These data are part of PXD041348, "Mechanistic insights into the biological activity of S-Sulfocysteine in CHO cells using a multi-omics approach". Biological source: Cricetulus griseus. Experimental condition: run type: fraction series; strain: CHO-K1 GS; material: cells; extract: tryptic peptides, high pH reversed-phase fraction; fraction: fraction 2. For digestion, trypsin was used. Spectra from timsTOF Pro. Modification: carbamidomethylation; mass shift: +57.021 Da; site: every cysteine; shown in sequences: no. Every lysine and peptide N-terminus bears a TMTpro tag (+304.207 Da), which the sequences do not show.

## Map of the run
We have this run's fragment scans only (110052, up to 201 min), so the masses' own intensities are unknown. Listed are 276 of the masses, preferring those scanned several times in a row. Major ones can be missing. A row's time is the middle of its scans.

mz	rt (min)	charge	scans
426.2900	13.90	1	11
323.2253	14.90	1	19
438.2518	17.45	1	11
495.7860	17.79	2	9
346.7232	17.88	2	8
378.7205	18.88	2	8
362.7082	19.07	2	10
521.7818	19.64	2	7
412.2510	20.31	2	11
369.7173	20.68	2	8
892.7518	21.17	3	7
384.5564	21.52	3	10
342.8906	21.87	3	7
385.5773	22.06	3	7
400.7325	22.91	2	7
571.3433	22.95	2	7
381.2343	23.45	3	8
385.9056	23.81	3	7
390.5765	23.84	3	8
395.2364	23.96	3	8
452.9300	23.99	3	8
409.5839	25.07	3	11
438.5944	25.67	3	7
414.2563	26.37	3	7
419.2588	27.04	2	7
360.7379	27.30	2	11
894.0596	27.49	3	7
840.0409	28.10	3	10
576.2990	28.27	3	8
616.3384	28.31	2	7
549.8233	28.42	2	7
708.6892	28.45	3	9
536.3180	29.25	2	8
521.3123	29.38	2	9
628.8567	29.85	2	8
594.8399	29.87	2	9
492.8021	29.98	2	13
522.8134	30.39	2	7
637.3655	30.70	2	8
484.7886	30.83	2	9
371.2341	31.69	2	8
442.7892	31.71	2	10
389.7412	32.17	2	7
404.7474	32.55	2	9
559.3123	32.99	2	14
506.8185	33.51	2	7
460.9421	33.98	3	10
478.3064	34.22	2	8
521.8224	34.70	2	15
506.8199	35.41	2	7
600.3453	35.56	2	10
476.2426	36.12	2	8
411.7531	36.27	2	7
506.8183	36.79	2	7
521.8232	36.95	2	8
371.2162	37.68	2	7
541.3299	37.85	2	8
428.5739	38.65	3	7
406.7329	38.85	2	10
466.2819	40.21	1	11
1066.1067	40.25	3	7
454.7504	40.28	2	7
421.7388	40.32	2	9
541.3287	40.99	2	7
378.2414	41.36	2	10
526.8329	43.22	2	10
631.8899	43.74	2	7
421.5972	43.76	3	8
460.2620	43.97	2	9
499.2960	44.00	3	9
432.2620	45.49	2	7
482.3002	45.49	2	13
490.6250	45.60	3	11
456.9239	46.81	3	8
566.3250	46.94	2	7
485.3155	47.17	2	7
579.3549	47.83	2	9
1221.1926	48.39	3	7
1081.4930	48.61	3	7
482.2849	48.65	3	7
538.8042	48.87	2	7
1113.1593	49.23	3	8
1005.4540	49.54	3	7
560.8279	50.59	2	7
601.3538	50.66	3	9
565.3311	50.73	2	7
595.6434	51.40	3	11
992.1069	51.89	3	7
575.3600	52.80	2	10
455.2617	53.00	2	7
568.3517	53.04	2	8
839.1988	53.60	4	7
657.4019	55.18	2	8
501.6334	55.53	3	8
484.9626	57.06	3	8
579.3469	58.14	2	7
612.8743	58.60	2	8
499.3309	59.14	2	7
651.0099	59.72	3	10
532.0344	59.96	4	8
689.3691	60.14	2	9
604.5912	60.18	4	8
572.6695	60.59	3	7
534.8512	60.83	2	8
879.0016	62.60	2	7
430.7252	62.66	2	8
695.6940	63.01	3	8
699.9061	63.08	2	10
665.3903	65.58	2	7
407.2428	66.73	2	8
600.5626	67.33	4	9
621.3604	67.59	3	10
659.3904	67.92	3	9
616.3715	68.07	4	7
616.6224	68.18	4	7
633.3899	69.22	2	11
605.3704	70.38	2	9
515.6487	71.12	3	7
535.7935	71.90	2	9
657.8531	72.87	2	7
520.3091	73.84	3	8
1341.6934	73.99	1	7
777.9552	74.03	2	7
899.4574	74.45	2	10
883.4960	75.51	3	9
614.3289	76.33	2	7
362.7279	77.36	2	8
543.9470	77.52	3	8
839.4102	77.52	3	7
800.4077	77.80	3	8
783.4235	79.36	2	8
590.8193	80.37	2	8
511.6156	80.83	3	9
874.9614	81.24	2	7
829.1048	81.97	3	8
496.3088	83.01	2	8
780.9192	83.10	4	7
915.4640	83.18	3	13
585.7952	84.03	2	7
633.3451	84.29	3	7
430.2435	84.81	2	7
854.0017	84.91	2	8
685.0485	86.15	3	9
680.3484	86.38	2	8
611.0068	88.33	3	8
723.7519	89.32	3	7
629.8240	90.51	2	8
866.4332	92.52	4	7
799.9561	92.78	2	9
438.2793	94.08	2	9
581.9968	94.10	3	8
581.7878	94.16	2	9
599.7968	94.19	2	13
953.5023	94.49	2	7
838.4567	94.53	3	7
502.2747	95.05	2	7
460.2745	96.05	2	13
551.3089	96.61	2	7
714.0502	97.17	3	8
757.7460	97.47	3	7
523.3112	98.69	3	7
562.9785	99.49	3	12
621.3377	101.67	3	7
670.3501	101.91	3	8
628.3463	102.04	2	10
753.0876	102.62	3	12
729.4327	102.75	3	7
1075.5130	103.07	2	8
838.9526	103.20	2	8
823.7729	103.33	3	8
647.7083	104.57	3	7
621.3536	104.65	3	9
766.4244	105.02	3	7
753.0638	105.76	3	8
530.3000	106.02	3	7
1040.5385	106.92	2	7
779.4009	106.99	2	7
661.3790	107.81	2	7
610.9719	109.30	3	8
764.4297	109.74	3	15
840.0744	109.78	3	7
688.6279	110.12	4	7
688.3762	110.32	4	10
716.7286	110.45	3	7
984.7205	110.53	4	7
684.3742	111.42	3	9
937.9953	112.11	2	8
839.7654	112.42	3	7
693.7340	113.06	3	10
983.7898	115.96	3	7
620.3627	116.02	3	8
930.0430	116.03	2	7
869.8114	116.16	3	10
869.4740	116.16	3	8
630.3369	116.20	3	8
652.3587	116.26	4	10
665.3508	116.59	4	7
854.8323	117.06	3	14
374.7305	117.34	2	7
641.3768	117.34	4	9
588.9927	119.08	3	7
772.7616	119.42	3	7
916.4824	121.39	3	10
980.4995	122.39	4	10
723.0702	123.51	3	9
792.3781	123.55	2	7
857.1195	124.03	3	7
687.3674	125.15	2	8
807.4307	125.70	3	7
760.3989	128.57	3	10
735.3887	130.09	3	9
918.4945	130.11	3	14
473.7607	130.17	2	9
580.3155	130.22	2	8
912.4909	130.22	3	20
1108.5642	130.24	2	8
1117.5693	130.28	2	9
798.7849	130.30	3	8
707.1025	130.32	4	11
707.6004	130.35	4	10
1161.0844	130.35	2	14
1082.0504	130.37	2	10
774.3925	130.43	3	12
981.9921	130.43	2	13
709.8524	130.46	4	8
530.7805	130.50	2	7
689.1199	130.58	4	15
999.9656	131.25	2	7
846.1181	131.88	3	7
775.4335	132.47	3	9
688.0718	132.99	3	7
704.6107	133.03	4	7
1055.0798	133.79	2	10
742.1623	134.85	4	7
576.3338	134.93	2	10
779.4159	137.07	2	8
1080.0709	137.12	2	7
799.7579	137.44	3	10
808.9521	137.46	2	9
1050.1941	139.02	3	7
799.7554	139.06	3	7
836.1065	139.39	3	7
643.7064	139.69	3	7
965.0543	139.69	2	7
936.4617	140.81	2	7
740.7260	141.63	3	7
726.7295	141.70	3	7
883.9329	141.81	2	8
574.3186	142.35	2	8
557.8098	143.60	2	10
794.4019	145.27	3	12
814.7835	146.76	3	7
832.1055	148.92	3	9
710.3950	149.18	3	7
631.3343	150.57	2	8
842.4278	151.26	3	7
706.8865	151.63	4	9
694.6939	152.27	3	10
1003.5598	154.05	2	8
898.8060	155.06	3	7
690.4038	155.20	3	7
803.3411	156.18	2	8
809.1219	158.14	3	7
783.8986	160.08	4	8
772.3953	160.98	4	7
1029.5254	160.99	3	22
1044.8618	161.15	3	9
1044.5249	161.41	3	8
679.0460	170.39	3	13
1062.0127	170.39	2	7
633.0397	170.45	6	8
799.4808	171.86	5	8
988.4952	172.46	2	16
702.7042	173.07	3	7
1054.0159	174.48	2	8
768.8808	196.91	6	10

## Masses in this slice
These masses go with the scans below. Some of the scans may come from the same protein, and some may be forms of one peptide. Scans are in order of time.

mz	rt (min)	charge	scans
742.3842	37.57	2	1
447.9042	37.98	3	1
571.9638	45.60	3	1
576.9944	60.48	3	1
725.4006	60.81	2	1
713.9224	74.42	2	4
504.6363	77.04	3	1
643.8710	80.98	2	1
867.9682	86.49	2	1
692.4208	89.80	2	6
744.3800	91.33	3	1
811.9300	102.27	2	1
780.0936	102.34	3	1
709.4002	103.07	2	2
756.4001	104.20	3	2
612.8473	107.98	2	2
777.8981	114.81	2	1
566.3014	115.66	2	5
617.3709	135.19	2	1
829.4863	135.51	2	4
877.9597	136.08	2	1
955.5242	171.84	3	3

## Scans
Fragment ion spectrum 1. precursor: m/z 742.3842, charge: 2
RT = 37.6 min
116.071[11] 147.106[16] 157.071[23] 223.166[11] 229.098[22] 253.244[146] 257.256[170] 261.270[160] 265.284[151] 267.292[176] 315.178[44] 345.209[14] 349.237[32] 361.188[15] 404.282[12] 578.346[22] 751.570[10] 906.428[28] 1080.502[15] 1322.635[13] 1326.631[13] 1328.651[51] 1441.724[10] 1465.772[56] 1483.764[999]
Best candidate: VSSPTASSSSGGR (confidence 60%); alternatively something else (confidence 40%)
Protein: NOP protein chaperone 1 (Nopchap1, A0A3L7IK53), if the peptide is right
Interpreted peaks: 906.428 y10, 1080.502 y12, 404.282 b1, 578.346 b3, 1483.764 p

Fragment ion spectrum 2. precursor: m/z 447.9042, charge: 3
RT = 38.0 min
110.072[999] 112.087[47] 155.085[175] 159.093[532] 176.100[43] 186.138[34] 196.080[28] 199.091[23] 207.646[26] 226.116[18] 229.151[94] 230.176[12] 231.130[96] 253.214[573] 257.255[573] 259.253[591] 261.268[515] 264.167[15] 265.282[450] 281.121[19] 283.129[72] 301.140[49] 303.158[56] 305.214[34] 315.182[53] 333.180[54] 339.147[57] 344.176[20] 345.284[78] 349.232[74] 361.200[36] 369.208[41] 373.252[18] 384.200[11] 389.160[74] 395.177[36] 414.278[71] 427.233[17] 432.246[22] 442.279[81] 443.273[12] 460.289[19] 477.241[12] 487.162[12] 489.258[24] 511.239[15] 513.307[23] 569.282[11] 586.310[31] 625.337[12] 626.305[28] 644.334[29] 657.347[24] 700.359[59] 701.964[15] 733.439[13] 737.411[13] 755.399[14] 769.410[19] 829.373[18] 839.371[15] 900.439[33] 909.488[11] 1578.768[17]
Best candidate: HAEGGPGAWR (confidence 99%)
Protein: RecQ-mediated genome instability protein 2 (Rmi2, A0A8C2QLV4)
Interpreted peaks: 361.200 y2, 432.246 y3, 489.258 y4, 586.310 y5, 700.359 y7, 900.439 y9, 442.279 b1, 513.307 b2, 427.233 b6++, 344.176 y2-NH3, 569.282 y5-NH3, 626.305 y6-NH3, 414.278 a1, 110.072 Imm-H, 112.087 Imm-R-NH3, 159.093 Imm-W, 305.214 intact tag

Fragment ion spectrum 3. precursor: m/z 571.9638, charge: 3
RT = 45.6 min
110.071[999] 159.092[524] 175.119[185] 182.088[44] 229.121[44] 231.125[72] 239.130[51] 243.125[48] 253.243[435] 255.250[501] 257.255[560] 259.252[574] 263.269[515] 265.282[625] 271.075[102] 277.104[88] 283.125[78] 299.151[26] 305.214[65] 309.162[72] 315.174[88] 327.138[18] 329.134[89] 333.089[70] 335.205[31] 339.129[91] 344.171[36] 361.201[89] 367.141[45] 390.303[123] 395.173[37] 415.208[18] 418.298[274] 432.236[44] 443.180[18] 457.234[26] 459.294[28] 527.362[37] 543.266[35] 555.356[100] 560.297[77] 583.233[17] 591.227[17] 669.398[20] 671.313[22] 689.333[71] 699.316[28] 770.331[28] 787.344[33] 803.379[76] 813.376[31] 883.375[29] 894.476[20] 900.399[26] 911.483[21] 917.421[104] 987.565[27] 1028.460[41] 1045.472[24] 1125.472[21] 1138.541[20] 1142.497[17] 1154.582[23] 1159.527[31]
Best candidate: IHNQNNEQAWR (confidence 99%)
Protein: Holocytochrome c-type synthase (LOC100763541, G3IDF9)
Interpreted peaks: 175.119 y1, 361.201 y2, 432.236 y3, 560.297 y4, 689.333 y5, 803.379 y6, 917.421 y7, 1045.472 y8, 1159.527 y9, 418.298 b1, 555.356 b2, 669.398 b3, 335.205 b3++, 1154.582 b7, 344.171 y2-NH3, 415.208 y3-NH3, 543.266 y4-NH3, 671.313 y5-H2O, 900.399 y7-NH3, 1028.460 y8-NH3, 1142.497 y9-NH3, 894.476 b5-NH3, 390.303 a1, 527.362 a2, 110.071 Imm-H, 159.092 Imm-W, 305.214 intact tag

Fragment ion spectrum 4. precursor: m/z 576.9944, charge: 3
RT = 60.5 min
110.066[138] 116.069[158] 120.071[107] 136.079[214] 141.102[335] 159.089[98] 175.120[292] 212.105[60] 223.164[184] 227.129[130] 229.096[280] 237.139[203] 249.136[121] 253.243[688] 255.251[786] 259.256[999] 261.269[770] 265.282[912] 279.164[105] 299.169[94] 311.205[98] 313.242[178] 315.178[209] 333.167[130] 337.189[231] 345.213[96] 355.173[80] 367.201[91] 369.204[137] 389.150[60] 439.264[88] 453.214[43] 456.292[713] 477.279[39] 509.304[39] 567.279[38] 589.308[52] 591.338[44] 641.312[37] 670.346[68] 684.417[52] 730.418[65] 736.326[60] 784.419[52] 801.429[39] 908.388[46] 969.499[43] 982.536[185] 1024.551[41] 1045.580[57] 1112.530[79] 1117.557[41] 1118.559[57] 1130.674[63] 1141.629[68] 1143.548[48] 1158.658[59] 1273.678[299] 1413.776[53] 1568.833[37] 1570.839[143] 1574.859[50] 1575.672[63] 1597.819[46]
Best candidate: ATNRPNSIDPALR (confidence 99%)
Protein: Transitional endoplasmic reticulum ATPase (Vcp, A0A8C2N386)
Interpreted peaks: 175.120 y1, 456.292 y4, 684.417 y6, 982.536 y9, 591.338 b3, 1045.580 b7, 1158.658 b8, 1273.678 b9, 439.264 y4-NH3, 730.418 b4-NH3, 1141.629 b8-NH3

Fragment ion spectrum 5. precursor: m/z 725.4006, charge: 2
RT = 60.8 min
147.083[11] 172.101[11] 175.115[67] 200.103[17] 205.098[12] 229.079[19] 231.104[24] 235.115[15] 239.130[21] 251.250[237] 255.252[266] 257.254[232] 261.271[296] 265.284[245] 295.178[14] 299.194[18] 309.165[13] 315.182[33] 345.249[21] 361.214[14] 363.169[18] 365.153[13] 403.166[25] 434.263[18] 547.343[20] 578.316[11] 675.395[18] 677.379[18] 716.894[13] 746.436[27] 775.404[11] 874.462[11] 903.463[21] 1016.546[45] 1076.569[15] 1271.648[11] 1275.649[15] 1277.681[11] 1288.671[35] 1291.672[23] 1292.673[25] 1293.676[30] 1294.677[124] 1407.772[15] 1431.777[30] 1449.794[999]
Best candidate: ELQAQNSLSR (confidence 90%)
Protein: N-acetyl-D-glucosamine kinase (Nagk, A0A8C2L9W5)
Interpreted peaks: 775.404 y7, 903.463 y8, 1016.546 y9, 547.343 b2, 675.395 b3, 746.436 b4, 716.894 p-NH3++, 1449.794 p

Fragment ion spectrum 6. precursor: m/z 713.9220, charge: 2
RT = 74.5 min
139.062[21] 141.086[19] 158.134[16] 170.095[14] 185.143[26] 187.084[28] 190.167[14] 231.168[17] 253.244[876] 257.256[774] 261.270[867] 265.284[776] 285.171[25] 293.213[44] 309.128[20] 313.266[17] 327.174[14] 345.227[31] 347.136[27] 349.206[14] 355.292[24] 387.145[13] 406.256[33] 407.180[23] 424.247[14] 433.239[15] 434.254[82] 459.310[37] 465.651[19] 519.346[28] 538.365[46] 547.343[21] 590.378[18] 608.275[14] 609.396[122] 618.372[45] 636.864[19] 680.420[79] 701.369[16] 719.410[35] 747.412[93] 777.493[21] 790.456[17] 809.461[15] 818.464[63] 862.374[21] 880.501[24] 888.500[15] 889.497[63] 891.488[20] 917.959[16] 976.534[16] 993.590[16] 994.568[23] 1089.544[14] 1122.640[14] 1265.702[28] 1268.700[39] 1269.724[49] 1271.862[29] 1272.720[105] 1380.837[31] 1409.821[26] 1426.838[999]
Best candidate: ELAEAASK (confidence 90%)
Protein: Periphilin-1 isoform X10 (Pphln1, A0A9J7F9B7)
Interpreted peaks: 609.396 y3, 680.420 y4, 809.461 y5, 880.501 y6, 993.590 y7, 434.254 b1, 547.343 b2, 618.372 b3, 747.412 b4, 818.464 b5, 889.497 b6, 976.534 b7, 406.256 a1, 519.346 a2, 590.378 a3, 790.456 a5, 1426.838 p

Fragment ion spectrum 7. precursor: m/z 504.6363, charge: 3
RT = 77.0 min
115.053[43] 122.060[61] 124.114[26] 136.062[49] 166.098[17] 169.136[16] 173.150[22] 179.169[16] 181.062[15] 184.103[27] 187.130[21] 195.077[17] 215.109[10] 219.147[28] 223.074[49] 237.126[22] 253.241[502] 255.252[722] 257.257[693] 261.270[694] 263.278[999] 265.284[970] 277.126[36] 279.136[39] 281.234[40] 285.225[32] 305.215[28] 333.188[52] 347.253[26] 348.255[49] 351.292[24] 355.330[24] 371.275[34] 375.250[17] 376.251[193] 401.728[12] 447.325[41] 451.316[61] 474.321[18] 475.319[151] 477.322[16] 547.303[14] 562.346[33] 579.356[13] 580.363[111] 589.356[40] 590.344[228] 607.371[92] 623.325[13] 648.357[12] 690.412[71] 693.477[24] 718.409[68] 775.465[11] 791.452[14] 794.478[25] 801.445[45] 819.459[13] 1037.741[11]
Best candidate: AVDQTIEK (confidence 90%)
Protein: Lysosome membrane protein 2 isoform X2 (Scarb2, A0A8C2QIA3)
Interpreted peaks: 451.316 y1, 580.363 y2, 376.251 b1, 475.319 b2, 590.344 b3, 718.409 b4, 819.459 b5, 801.445 b5-H2O, 348.255 a1, 447.325 a2, 562.346 a3, 690.412 a4, 791.452 a5, 305.215 intact tag

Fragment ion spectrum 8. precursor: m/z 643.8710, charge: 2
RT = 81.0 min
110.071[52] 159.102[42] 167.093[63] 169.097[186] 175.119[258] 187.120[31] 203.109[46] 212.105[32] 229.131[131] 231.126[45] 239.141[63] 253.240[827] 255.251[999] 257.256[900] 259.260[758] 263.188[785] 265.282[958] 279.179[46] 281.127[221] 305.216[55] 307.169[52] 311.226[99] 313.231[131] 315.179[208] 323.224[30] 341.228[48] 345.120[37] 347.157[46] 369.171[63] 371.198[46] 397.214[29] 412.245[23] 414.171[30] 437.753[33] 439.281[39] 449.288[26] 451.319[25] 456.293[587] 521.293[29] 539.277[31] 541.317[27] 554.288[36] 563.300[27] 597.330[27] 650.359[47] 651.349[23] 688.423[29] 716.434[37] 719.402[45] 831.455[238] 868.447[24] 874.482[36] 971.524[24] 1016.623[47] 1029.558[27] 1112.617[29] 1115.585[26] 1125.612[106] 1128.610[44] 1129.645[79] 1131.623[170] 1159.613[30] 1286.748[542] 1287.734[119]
Best candidate: PNSIDPALR (confidence 25%); alternatively something else (confidence 75%)
Protein: Transitional endoplasmic reticulum ATPase (Vcp, A0A8C2N386), if the peptide is right
Interpreted peaks: 175.119 y1, 456.293 y4, 716.434 b4, 831.455 b5, 1112.617 b8, 341.228 y3-H2O, 554.288 y5-NH3, 868.447 y8-NH3, 305.216 intact tag

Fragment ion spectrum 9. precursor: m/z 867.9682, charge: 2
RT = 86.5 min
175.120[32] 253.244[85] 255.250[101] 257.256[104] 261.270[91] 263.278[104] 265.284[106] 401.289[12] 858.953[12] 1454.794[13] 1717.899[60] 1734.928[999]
Best candidate: NQSVGDTNVDLIR (confidence 60%); alternatively something else (confidence 40%)
Protein: Lysosome membrane protein 2 isoform X2 (Scarb2, A0A8C2QIA3), if the peptide is right
Interpreted peaks: 175.120 y1, 401.289 y3, 858.953 p-H2O++, 1734.928 p

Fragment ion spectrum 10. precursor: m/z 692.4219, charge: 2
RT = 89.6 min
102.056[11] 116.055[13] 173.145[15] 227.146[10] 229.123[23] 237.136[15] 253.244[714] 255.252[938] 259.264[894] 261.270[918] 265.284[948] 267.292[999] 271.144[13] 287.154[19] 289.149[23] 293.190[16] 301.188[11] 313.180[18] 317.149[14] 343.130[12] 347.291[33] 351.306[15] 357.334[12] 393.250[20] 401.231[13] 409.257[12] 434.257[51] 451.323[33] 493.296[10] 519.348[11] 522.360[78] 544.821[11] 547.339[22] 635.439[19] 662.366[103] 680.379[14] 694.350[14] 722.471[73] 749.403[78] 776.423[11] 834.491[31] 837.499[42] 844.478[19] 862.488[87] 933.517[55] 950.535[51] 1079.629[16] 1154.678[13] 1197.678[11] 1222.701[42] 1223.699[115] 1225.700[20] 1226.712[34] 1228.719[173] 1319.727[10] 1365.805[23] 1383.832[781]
Best candidate: ELDSIAK (confidence 85%); alternatively something else (confidence 15%)
Protein: Transitional endoplasmic reticulum ATPase (Vcp, A0A8C2N386)
Interpreted peaks: 451.323 y1, 522.360 y2, 635.439 y3, 722.471 y4, 837.499 y5, 434.257 b1, 547.339 b2, 662.366 b3, 749.403 b4, 862.488 b5, 933.517 b6, 844.478 b5-H2O, 519.348 a2, 834.491 a5, 1383.832 p, 102.056 Imm-E

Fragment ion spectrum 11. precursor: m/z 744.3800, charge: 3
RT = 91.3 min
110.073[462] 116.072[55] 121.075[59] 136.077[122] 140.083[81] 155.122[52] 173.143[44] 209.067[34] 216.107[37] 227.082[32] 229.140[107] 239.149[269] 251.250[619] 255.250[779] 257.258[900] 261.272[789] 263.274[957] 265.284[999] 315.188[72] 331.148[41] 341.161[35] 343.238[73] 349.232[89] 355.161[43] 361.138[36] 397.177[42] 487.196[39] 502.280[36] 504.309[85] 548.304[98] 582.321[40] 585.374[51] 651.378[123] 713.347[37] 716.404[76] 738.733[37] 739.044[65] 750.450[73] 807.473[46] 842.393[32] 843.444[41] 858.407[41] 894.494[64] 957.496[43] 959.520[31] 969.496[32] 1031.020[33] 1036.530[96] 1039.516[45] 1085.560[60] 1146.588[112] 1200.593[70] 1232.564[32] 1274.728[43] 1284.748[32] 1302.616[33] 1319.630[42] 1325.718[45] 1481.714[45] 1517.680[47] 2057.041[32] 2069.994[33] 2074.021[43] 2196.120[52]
Best candidate: QAFVGSHDQNEESLLPR (confidence 99%)
Protein: Dickkopf-related protein 3 (Dkk3, G3HWE7)
Interpreted peaks: 585.374 y5, 843.444 y7, 957.496 y8, 1085.560 y9, 1200.593 y10, 1481.714 y13, 504.309 b2, 651.378 b3, 750.450 b4, 807.473 b5, 894.494 b6, 1146.588 b8, 2057.041 b16, 1319.630 y11-H2O, 858.407 b13-H2O++, 110.073 Imm-H

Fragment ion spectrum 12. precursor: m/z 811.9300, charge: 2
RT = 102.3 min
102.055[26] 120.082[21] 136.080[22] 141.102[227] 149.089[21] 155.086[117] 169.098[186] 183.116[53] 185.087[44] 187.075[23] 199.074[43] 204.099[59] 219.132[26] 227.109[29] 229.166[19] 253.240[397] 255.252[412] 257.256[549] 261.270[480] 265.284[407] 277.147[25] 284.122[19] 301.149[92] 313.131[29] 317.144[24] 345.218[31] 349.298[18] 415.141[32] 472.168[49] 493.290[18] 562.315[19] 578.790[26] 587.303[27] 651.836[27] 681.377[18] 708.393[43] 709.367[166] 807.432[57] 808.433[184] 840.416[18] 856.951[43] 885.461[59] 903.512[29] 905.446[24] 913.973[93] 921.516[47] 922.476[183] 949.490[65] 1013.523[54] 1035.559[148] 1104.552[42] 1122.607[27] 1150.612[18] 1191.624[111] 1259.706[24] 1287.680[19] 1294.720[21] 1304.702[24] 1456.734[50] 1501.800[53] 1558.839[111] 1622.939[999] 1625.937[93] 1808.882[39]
Best candidate: TSSEVNLSSLPAN (confidence 99%)
Protein: Dickkopf-related protein 3 (Dkk3, G3HWE7)
Interpreted peaks: 204.099 y2, 301.149 y3, 493.290 b2, 709.367 b4, 808.433 b5, 922.476 b6, 1035.559 b7, 284.122 y3-NH3, 562.315 b3-H2O, 905.446 b6-NH3, 1191.624 b9-H2O, 1304.702 b10-H2O, 102.055 Imm-E

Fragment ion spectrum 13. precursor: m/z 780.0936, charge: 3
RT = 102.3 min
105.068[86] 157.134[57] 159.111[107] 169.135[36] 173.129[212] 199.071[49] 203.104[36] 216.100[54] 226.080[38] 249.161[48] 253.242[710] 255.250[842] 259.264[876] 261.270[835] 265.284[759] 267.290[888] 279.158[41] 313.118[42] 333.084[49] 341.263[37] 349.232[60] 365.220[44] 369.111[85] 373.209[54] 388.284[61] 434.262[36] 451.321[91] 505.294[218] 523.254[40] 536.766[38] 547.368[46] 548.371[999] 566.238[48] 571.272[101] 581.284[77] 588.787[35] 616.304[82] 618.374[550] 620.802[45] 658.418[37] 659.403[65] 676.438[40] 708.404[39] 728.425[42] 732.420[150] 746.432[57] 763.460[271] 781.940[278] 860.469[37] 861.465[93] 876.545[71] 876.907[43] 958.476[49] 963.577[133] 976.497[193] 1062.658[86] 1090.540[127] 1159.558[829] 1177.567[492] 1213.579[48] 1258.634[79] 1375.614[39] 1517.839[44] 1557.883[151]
Best candidate: EAINEDNSVVSLSQPK (confidence 99%)
Protein: Transitional endoplasmic reticulum ATPase (Vcp, A0A8C2N386)
Interpreted peaks: 451.321 y1, 548.371 y2, 676.438 y3, 763.460 y4, 876.545 y5, 963.577 y6, 1062.658 y7, 434.262 b1, 505.294 b2, 618.374 b3, 732.420 b4, 861.465 b5, 976.497 b6, 1090.540 b7, 1177.567 b8, 658.418 y3-H2O, 659.403 y3-NH3, 746.432 y4-NH3, 958.476 b6-H2O, 1159.558 b8-H2O, 1258.634 b9-H2O, 373.209 internal-SVVS

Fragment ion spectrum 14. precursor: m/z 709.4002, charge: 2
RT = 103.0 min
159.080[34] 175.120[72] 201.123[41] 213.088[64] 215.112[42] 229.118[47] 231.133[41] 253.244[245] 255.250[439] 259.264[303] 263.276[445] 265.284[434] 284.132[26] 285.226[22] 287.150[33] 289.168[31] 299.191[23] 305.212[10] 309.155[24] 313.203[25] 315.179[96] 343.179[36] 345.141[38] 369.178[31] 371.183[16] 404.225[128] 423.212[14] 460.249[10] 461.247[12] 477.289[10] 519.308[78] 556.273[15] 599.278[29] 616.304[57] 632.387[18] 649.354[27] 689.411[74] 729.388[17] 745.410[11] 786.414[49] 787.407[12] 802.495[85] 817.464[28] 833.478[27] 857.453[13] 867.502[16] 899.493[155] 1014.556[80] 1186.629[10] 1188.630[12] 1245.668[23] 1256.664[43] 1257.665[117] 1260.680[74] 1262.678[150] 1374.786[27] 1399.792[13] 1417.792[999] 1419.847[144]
Best candidate: VDIGIPDATGR (confidence 99%)
Protein: Transitional endoplasmic reticulum ATPase (Vcp, A0A8C2N386)
Interpreted peaks: 175.120 y1, 404.225 y4, 616.304 y6, 729.388 y7, 786.414 y8, 899.493 y9, 519.308 b2, 632.387 b3, 689.411 b4, 802.495 b5, 215.112 y2-NH3, 315.179 y3-H2O, 599.278 y6-NH3, 1417.792 p, 305.212 intact tag

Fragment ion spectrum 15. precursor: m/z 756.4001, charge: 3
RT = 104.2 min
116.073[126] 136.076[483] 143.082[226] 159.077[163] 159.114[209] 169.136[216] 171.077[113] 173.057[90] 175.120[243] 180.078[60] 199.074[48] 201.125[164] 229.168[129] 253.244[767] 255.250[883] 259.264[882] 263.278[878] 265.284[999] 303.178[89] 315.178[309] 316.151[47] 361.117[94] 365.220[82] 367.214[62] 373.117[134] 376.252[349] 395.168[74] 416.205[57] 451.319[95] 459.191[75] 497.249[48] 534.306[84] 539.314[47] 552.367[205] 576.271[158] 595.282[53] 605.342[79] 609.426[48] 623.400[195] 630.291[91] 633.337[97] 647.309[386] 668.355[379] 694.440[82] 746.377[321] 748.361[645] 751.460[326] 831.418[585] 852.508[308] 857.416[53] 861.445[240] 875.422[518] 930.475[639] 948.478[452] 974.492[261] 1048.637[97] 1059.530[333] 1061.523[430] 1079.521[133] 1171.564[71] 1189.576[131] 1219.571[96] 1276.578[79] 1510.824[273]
Best candidate: AYEYVECPVTGAATK (confidence 99%)
Protein: Holocytochrome c-type synthase (LOC100763541, G3IDF9)
Interpreted peaks: 451.319 y1, 552.367 y2, 623.400 y3, 694.440 y4, 751.460 y5, 852.508 y6, 1048.637 y8, 376.252 b1, 539.314 b2, 668.355 b3, 831.418 b4, 1059.530 b6, 136.076 Imm-Y

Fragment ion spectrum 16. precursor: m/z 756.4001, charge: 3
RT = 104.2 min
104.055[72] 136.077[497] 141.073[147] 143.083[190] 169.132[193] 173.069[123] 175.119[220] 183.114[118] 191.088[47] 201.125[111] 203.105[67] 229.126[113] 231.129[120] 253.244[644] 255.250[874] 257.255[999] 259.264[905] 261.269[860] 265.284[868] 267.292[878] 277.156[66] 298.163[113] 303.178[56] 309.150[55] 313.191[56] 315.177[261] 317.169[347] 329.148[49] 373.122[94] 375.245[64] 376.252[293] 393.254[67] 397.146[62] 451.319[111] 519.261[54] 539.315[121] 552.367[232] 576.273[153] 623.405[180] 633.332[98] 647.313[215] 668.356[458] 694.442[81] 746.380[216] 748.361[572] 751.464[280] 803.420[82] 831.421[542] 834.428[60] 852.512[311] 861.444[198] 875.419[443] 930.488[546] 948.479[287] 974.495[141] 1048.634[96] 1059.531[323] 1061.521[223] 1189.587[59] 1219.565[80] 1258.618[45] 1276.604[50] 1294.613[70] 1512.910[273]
Same precursor as scan 15 and at about the same time. The peaks in common include that scan's b6, y1, y2, y3, y4, y5, y6 and y8.
Best candidate: AYEYVECPVTGAATK (confidence 99%)
Protein: Holocytochrome c-type synthase (LOC100763541, G3IDF9)
Interpreted peaks: 451.319 y1, 552.367 y2, 623.405 y3, 694.442 y4, 751.464 y5, 852.512 y6, 1048.634 y8, 376.252 b1, 539.315 b2, 668.356 b3, 831.421 b4, 930.488 b5, 1059.531 b6, 1219.565 b7, 136.077 Imm-Y

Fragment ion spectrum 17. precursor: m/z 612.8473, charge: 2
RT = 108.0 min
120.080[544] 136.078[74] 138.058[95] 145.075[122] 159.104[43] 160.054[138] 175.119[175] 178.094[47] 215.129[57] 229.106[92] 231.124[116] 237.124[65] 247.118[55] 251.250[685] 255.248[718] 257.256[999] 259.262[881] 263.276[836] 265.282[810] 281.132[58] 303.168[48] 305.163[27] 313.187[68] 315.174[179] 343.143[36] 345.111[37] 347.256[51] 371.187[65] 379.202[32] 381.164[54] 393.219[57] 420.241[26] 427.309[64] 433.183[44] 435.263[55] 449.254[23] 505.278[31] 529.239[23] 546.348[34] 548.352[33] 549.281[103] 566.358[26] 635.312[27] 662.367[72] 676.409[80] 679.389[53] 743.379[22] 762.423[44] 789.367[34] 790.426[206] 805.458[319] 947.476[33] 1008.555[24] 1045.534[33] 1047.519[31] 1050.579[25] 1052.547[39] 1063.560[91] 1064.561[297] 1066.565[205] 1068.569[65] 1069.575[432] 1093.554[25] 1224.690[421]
Best candidate: DELQLFR (confidence 50%); alternatively something else (confidence 50%)
Protein: Transitional endoplasmic reticulum ATPase (Vcp, A0A8C2N386), if the peptide is right
Interpreted peaks: 175.119 y1, 676.409 y5, 805.458 y6, 420.241 b1, 549.281 b2, 662.367 b3, 790.426 b4, 1050.579 b6, 305.163 y2-NH3, 1224.690 p, 120.080 Imm-F

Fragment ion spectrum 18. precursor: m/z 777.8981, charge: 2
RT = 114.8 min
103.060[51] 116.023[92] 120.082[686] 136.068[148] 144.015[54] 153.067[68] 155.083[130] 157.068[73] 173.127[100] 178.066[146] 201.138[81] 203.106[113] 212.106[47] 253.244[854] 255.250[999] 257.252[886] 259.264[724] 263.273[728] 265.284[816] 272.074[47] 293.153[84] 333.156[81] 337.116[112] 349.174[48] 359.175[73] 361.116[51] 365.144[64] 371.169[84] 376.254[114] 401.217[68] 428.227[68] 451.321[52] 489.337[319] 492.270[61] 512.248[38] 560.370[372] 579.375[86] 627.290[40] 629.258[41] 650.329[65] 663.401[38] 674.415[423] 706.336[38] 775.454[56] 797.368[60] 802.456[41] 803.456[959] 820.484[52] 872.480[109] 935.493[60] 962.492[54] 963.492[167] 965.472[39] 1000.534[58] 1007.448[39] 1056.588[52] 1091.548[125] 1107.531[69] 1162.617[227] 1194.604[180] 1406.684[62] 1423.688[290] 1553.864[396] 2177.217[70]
Best candidate: AIANECQANFI (confidence 99%)
Protein: Transitional endoplasmic reticulum ATPase (Vcp, A0A8C2N386)
Interpreted peaks: 376.254 b1, 489.337 b2, 560.370 b3, 674.415 b4, 803.456 b5, 963.492 b6, 1091.548 b7, 1423.688 b10, 1406.684 b10-NH3, 935.493 a6, 333.156 internal-ANF, 120.082 Imm-F

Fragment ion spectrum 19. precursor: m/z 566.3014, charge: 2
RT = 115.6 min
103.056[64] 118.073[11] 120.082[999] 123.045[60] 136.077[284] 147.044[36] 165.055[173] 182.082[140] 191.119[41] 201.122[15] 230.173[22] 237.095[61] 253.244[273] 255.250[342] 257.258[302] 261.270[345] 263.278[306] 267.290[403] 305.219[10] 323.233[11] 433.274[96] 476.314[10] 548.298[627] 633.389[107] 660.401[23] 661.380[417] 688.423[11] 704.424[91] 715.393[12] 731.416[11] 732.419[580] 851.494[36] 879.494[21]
Best candidate: unknown

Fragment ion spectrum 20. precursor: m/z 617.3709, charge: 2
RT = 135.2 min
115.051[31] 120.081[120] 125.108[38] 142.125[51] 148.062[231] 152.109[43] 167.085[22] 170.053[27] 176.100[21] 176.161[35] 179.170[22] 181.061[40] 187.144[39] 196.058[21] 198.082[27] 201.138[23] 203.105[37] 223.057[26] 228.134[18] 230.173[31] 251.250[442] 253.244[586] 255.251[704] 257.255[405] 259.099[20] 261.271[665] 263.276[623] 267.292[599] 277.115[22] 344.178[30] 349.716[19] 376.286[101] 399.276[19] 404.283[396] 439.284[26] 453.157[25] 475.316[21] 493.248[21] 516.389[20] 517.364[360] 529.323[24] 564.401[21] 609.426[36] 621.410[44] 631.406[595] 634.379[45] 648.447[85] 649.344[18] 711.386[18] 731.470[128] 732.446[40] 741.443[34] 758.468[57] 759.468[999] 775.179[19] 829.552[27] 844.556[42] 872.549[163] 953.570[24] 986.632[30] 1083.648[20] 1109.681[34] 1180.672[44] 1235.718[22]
Best candidate: VINQILTE (confidence 95%)
Protein: Transitional endoplasmic reticulum ATPase (Vcp, A0A8C2N386)
Interpreted peaks: 148.062 y1, 404.283 b1, 517.364 b2, 631.406 b3, 759.468 b4, 872.549 b5, 344.178 y3-H2O, 376.286 a1, 731.470 a4, 844.556 a5

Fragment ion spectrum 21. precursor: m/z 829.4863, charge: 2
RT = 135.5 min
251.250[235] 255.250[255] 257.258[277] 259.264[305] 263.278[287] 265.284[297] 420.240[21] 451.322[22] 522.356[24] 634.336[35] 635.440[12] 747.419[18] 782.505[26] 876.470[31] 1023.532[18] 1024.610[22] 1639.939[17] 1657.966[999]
Best candidate: DVDLEFLAK (confidence 90%)
Protein: Transitional endoplasmic reticulum ATPase (Vcp, A0A8C2N386)
Interpreted peaks: 451.322 y1, 522.356 y2, 635.440 y3, 782.505 y4, 420.240 b1, 634.336 b3, 747.419 b4, 876.470 b5, 1023.532 b6, 1657.966 p

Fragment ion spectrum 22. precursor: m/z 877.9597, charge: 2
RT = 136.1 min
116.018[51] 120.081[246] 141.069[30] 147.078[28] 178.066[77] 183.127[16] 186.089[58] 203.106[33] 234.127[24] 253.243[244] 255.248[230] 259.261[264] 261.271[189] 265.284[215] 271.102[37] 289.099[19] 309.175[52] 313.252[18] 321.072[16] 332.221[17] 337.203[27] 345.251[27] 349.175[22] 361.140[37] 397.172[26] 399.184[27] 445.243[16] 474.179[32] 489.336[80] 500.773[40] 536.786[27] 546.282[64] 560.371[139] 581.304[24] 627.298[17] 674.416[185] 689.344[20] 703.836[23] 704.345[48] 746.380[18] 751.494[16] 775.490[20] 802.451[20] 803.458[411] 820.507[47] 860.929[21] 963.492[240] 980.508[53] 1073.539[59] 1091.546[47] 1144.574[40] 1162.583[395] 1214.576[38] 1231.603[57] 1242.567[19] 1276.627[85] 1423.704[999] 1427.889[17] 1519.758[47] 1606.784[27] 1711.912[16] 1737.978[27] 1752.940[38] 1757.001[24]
Against scan 18, this peptide measures about 200.12 Da heavier. Shared peaks include that scan's b2, b3, b4, b5, b6, b7 and b10.
Best candidate: AIANECQANFISI (confidence 99%)
Protein: Transitional endoplasmic reticulum ATPase (Vcp, A0A8C2N386)
Interpreted peaks: 332.221 y3, 489.336 b2, 560.371 b3, 674.416 b4, 803.458 b5, 963.492 b6, 1091.546 b7, 1162.583 b8, 1276.627 b9, 1423.704 b10, 1073.539 b7-H2O, 1144.574 b8-H2O, 1519.758 b11-NH3, 1606.784 b12-NH3, 186.089 internal-AN, 289.099 internal-CQ, 474.179 internal-CQAN, 120.081 Imm-F

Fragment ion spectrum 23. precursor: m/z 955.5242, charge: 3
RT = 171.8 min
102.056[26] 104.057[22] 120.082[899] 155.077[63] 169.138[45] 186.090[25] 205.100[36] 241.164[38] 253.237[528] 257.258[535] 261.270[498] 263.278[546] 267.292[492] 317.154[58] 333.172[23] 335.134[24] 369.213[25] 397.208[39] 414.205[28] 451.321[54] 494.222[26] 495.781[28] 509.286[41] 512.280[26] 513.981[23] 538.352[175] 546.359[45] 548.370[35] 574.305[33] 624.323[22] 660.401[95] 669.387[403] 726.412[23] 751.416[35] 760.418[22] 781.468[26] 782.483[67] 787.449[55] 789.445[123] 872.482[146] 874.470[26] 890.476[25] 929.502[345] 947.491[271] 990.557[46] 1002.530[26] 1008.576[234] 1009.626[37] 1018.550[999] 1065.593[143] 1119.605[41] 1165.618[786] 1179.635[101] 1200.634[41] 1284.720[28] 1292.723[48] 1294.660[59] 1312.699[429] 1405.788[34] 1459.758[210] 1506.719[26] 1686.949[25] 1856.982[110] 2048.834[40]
Best candidate: AVANETGAFFFLINGPEIMSK (confidence 99%)
Protein: Transitional endoplasmic reticulum ATPase (Vcp, A0A8C2N386)
Interpreted peaks: 451.321 y1, 538.352 y2, 669.387 y3, 782.483 y4, 1008.576 y6, 1065.593 y7, 1179.635 y8, 1292.723 y9, 546.359 b3, 660.401 b4, 789.445 b5, 1018.550 b8, 1165.618 b9, 1312.699 b10, 1459.758 b11, 1856.982 b15, 990.557 y6-H2O, 495.781 y6-H2O++, 872.482 b6-H2O, 929.502 b7-H2O, 1294.660 b10-H2O, 397.208 internal-GPEI, 102.056 Imm-E, 120.082 Imm-F

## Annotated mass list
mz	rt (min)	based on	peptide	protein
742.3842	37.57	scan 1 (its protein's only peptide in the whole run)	VSSPTASSSSGGR (uncertain)	Nopchap1, if the peptide is right (rests on one peptide)
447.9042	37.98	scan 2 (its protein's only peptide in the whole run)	HAEGGPGAWR	Rmi2 (rests on one peptide)
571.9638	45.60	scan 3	IHNQNNEQAWR	Holocytochrome c-type synthase (G3IDF9)
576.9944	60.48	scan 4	ATNRPNSIDPALR	Vcp
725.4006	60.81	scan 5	ELQAQNSLSR	Nagk
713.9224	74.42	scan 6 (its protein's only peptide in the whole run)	ELAEAASK	Pphln1 (rests on one peptide)
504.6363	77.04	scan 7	AVDQTIEK	Scarb2
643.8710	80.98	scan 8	PNSIDPALR (only a guess)	Vcp, if the peptide is right
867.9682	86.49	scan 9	NQSVGDTNVDLIR (uncertain)	Scarb2, if the peptide is right
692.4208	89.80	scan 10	ELDSIAK	Vcp
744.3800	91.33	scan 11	QAFVGSHDQNEESLLPR	Dkk3
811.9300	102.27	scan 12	TSSEVNLSSLPAN	Dkk3
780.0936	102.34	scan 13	EAINEDNSVVSLSQPK	Vcp
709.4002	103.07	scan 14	VDIGIPDATGR	Vcp
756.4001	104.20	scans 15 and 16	AYEYVECPVTGAATK	Holocytochrome c-type synthase (G3IDF9)
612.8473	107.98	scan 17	DELQLFR (uncertain)	Vcp, if the peptide is right
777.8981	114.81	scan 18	AIANECQANFI	Vcp
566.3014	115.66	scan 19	no label	-
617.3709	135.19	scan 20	VINQILTE	Vcp
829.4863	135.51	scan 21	DVDLEFLAK	Vcp
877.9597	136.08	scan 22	AIANECQANFISI	Vcp
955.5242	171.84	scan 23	AVANETGAFFFLINGPEIMSK	Vcp

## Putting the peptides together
- Scans 3, 15 and 16: 2 peptides of Holocytochrome c-type synthase (LOC100763541, G3IDF9). These scans cover residues 64-78 and 157-167 of its 272 residues.
- Scans 4, 10, 13, 14, 18, 20, 21, 22 and 23: 9 peptides of Transitional endoplasmic reticulum ATPase (Vcp, A0A8C2N386). These scans cover residues 30-45, 257-277, 346-358, 367-377, 530-542, 578-584, 600-607 and 669-677 of its 806 residues. Scans 8 and 17 may belong here too.
- Scans 11 and 12: 2 peptides of Dickkopf-related protein 3 (Dkk3, G3HWE7). These scans cover residues 81-93 and 286-302 of its 348 residues.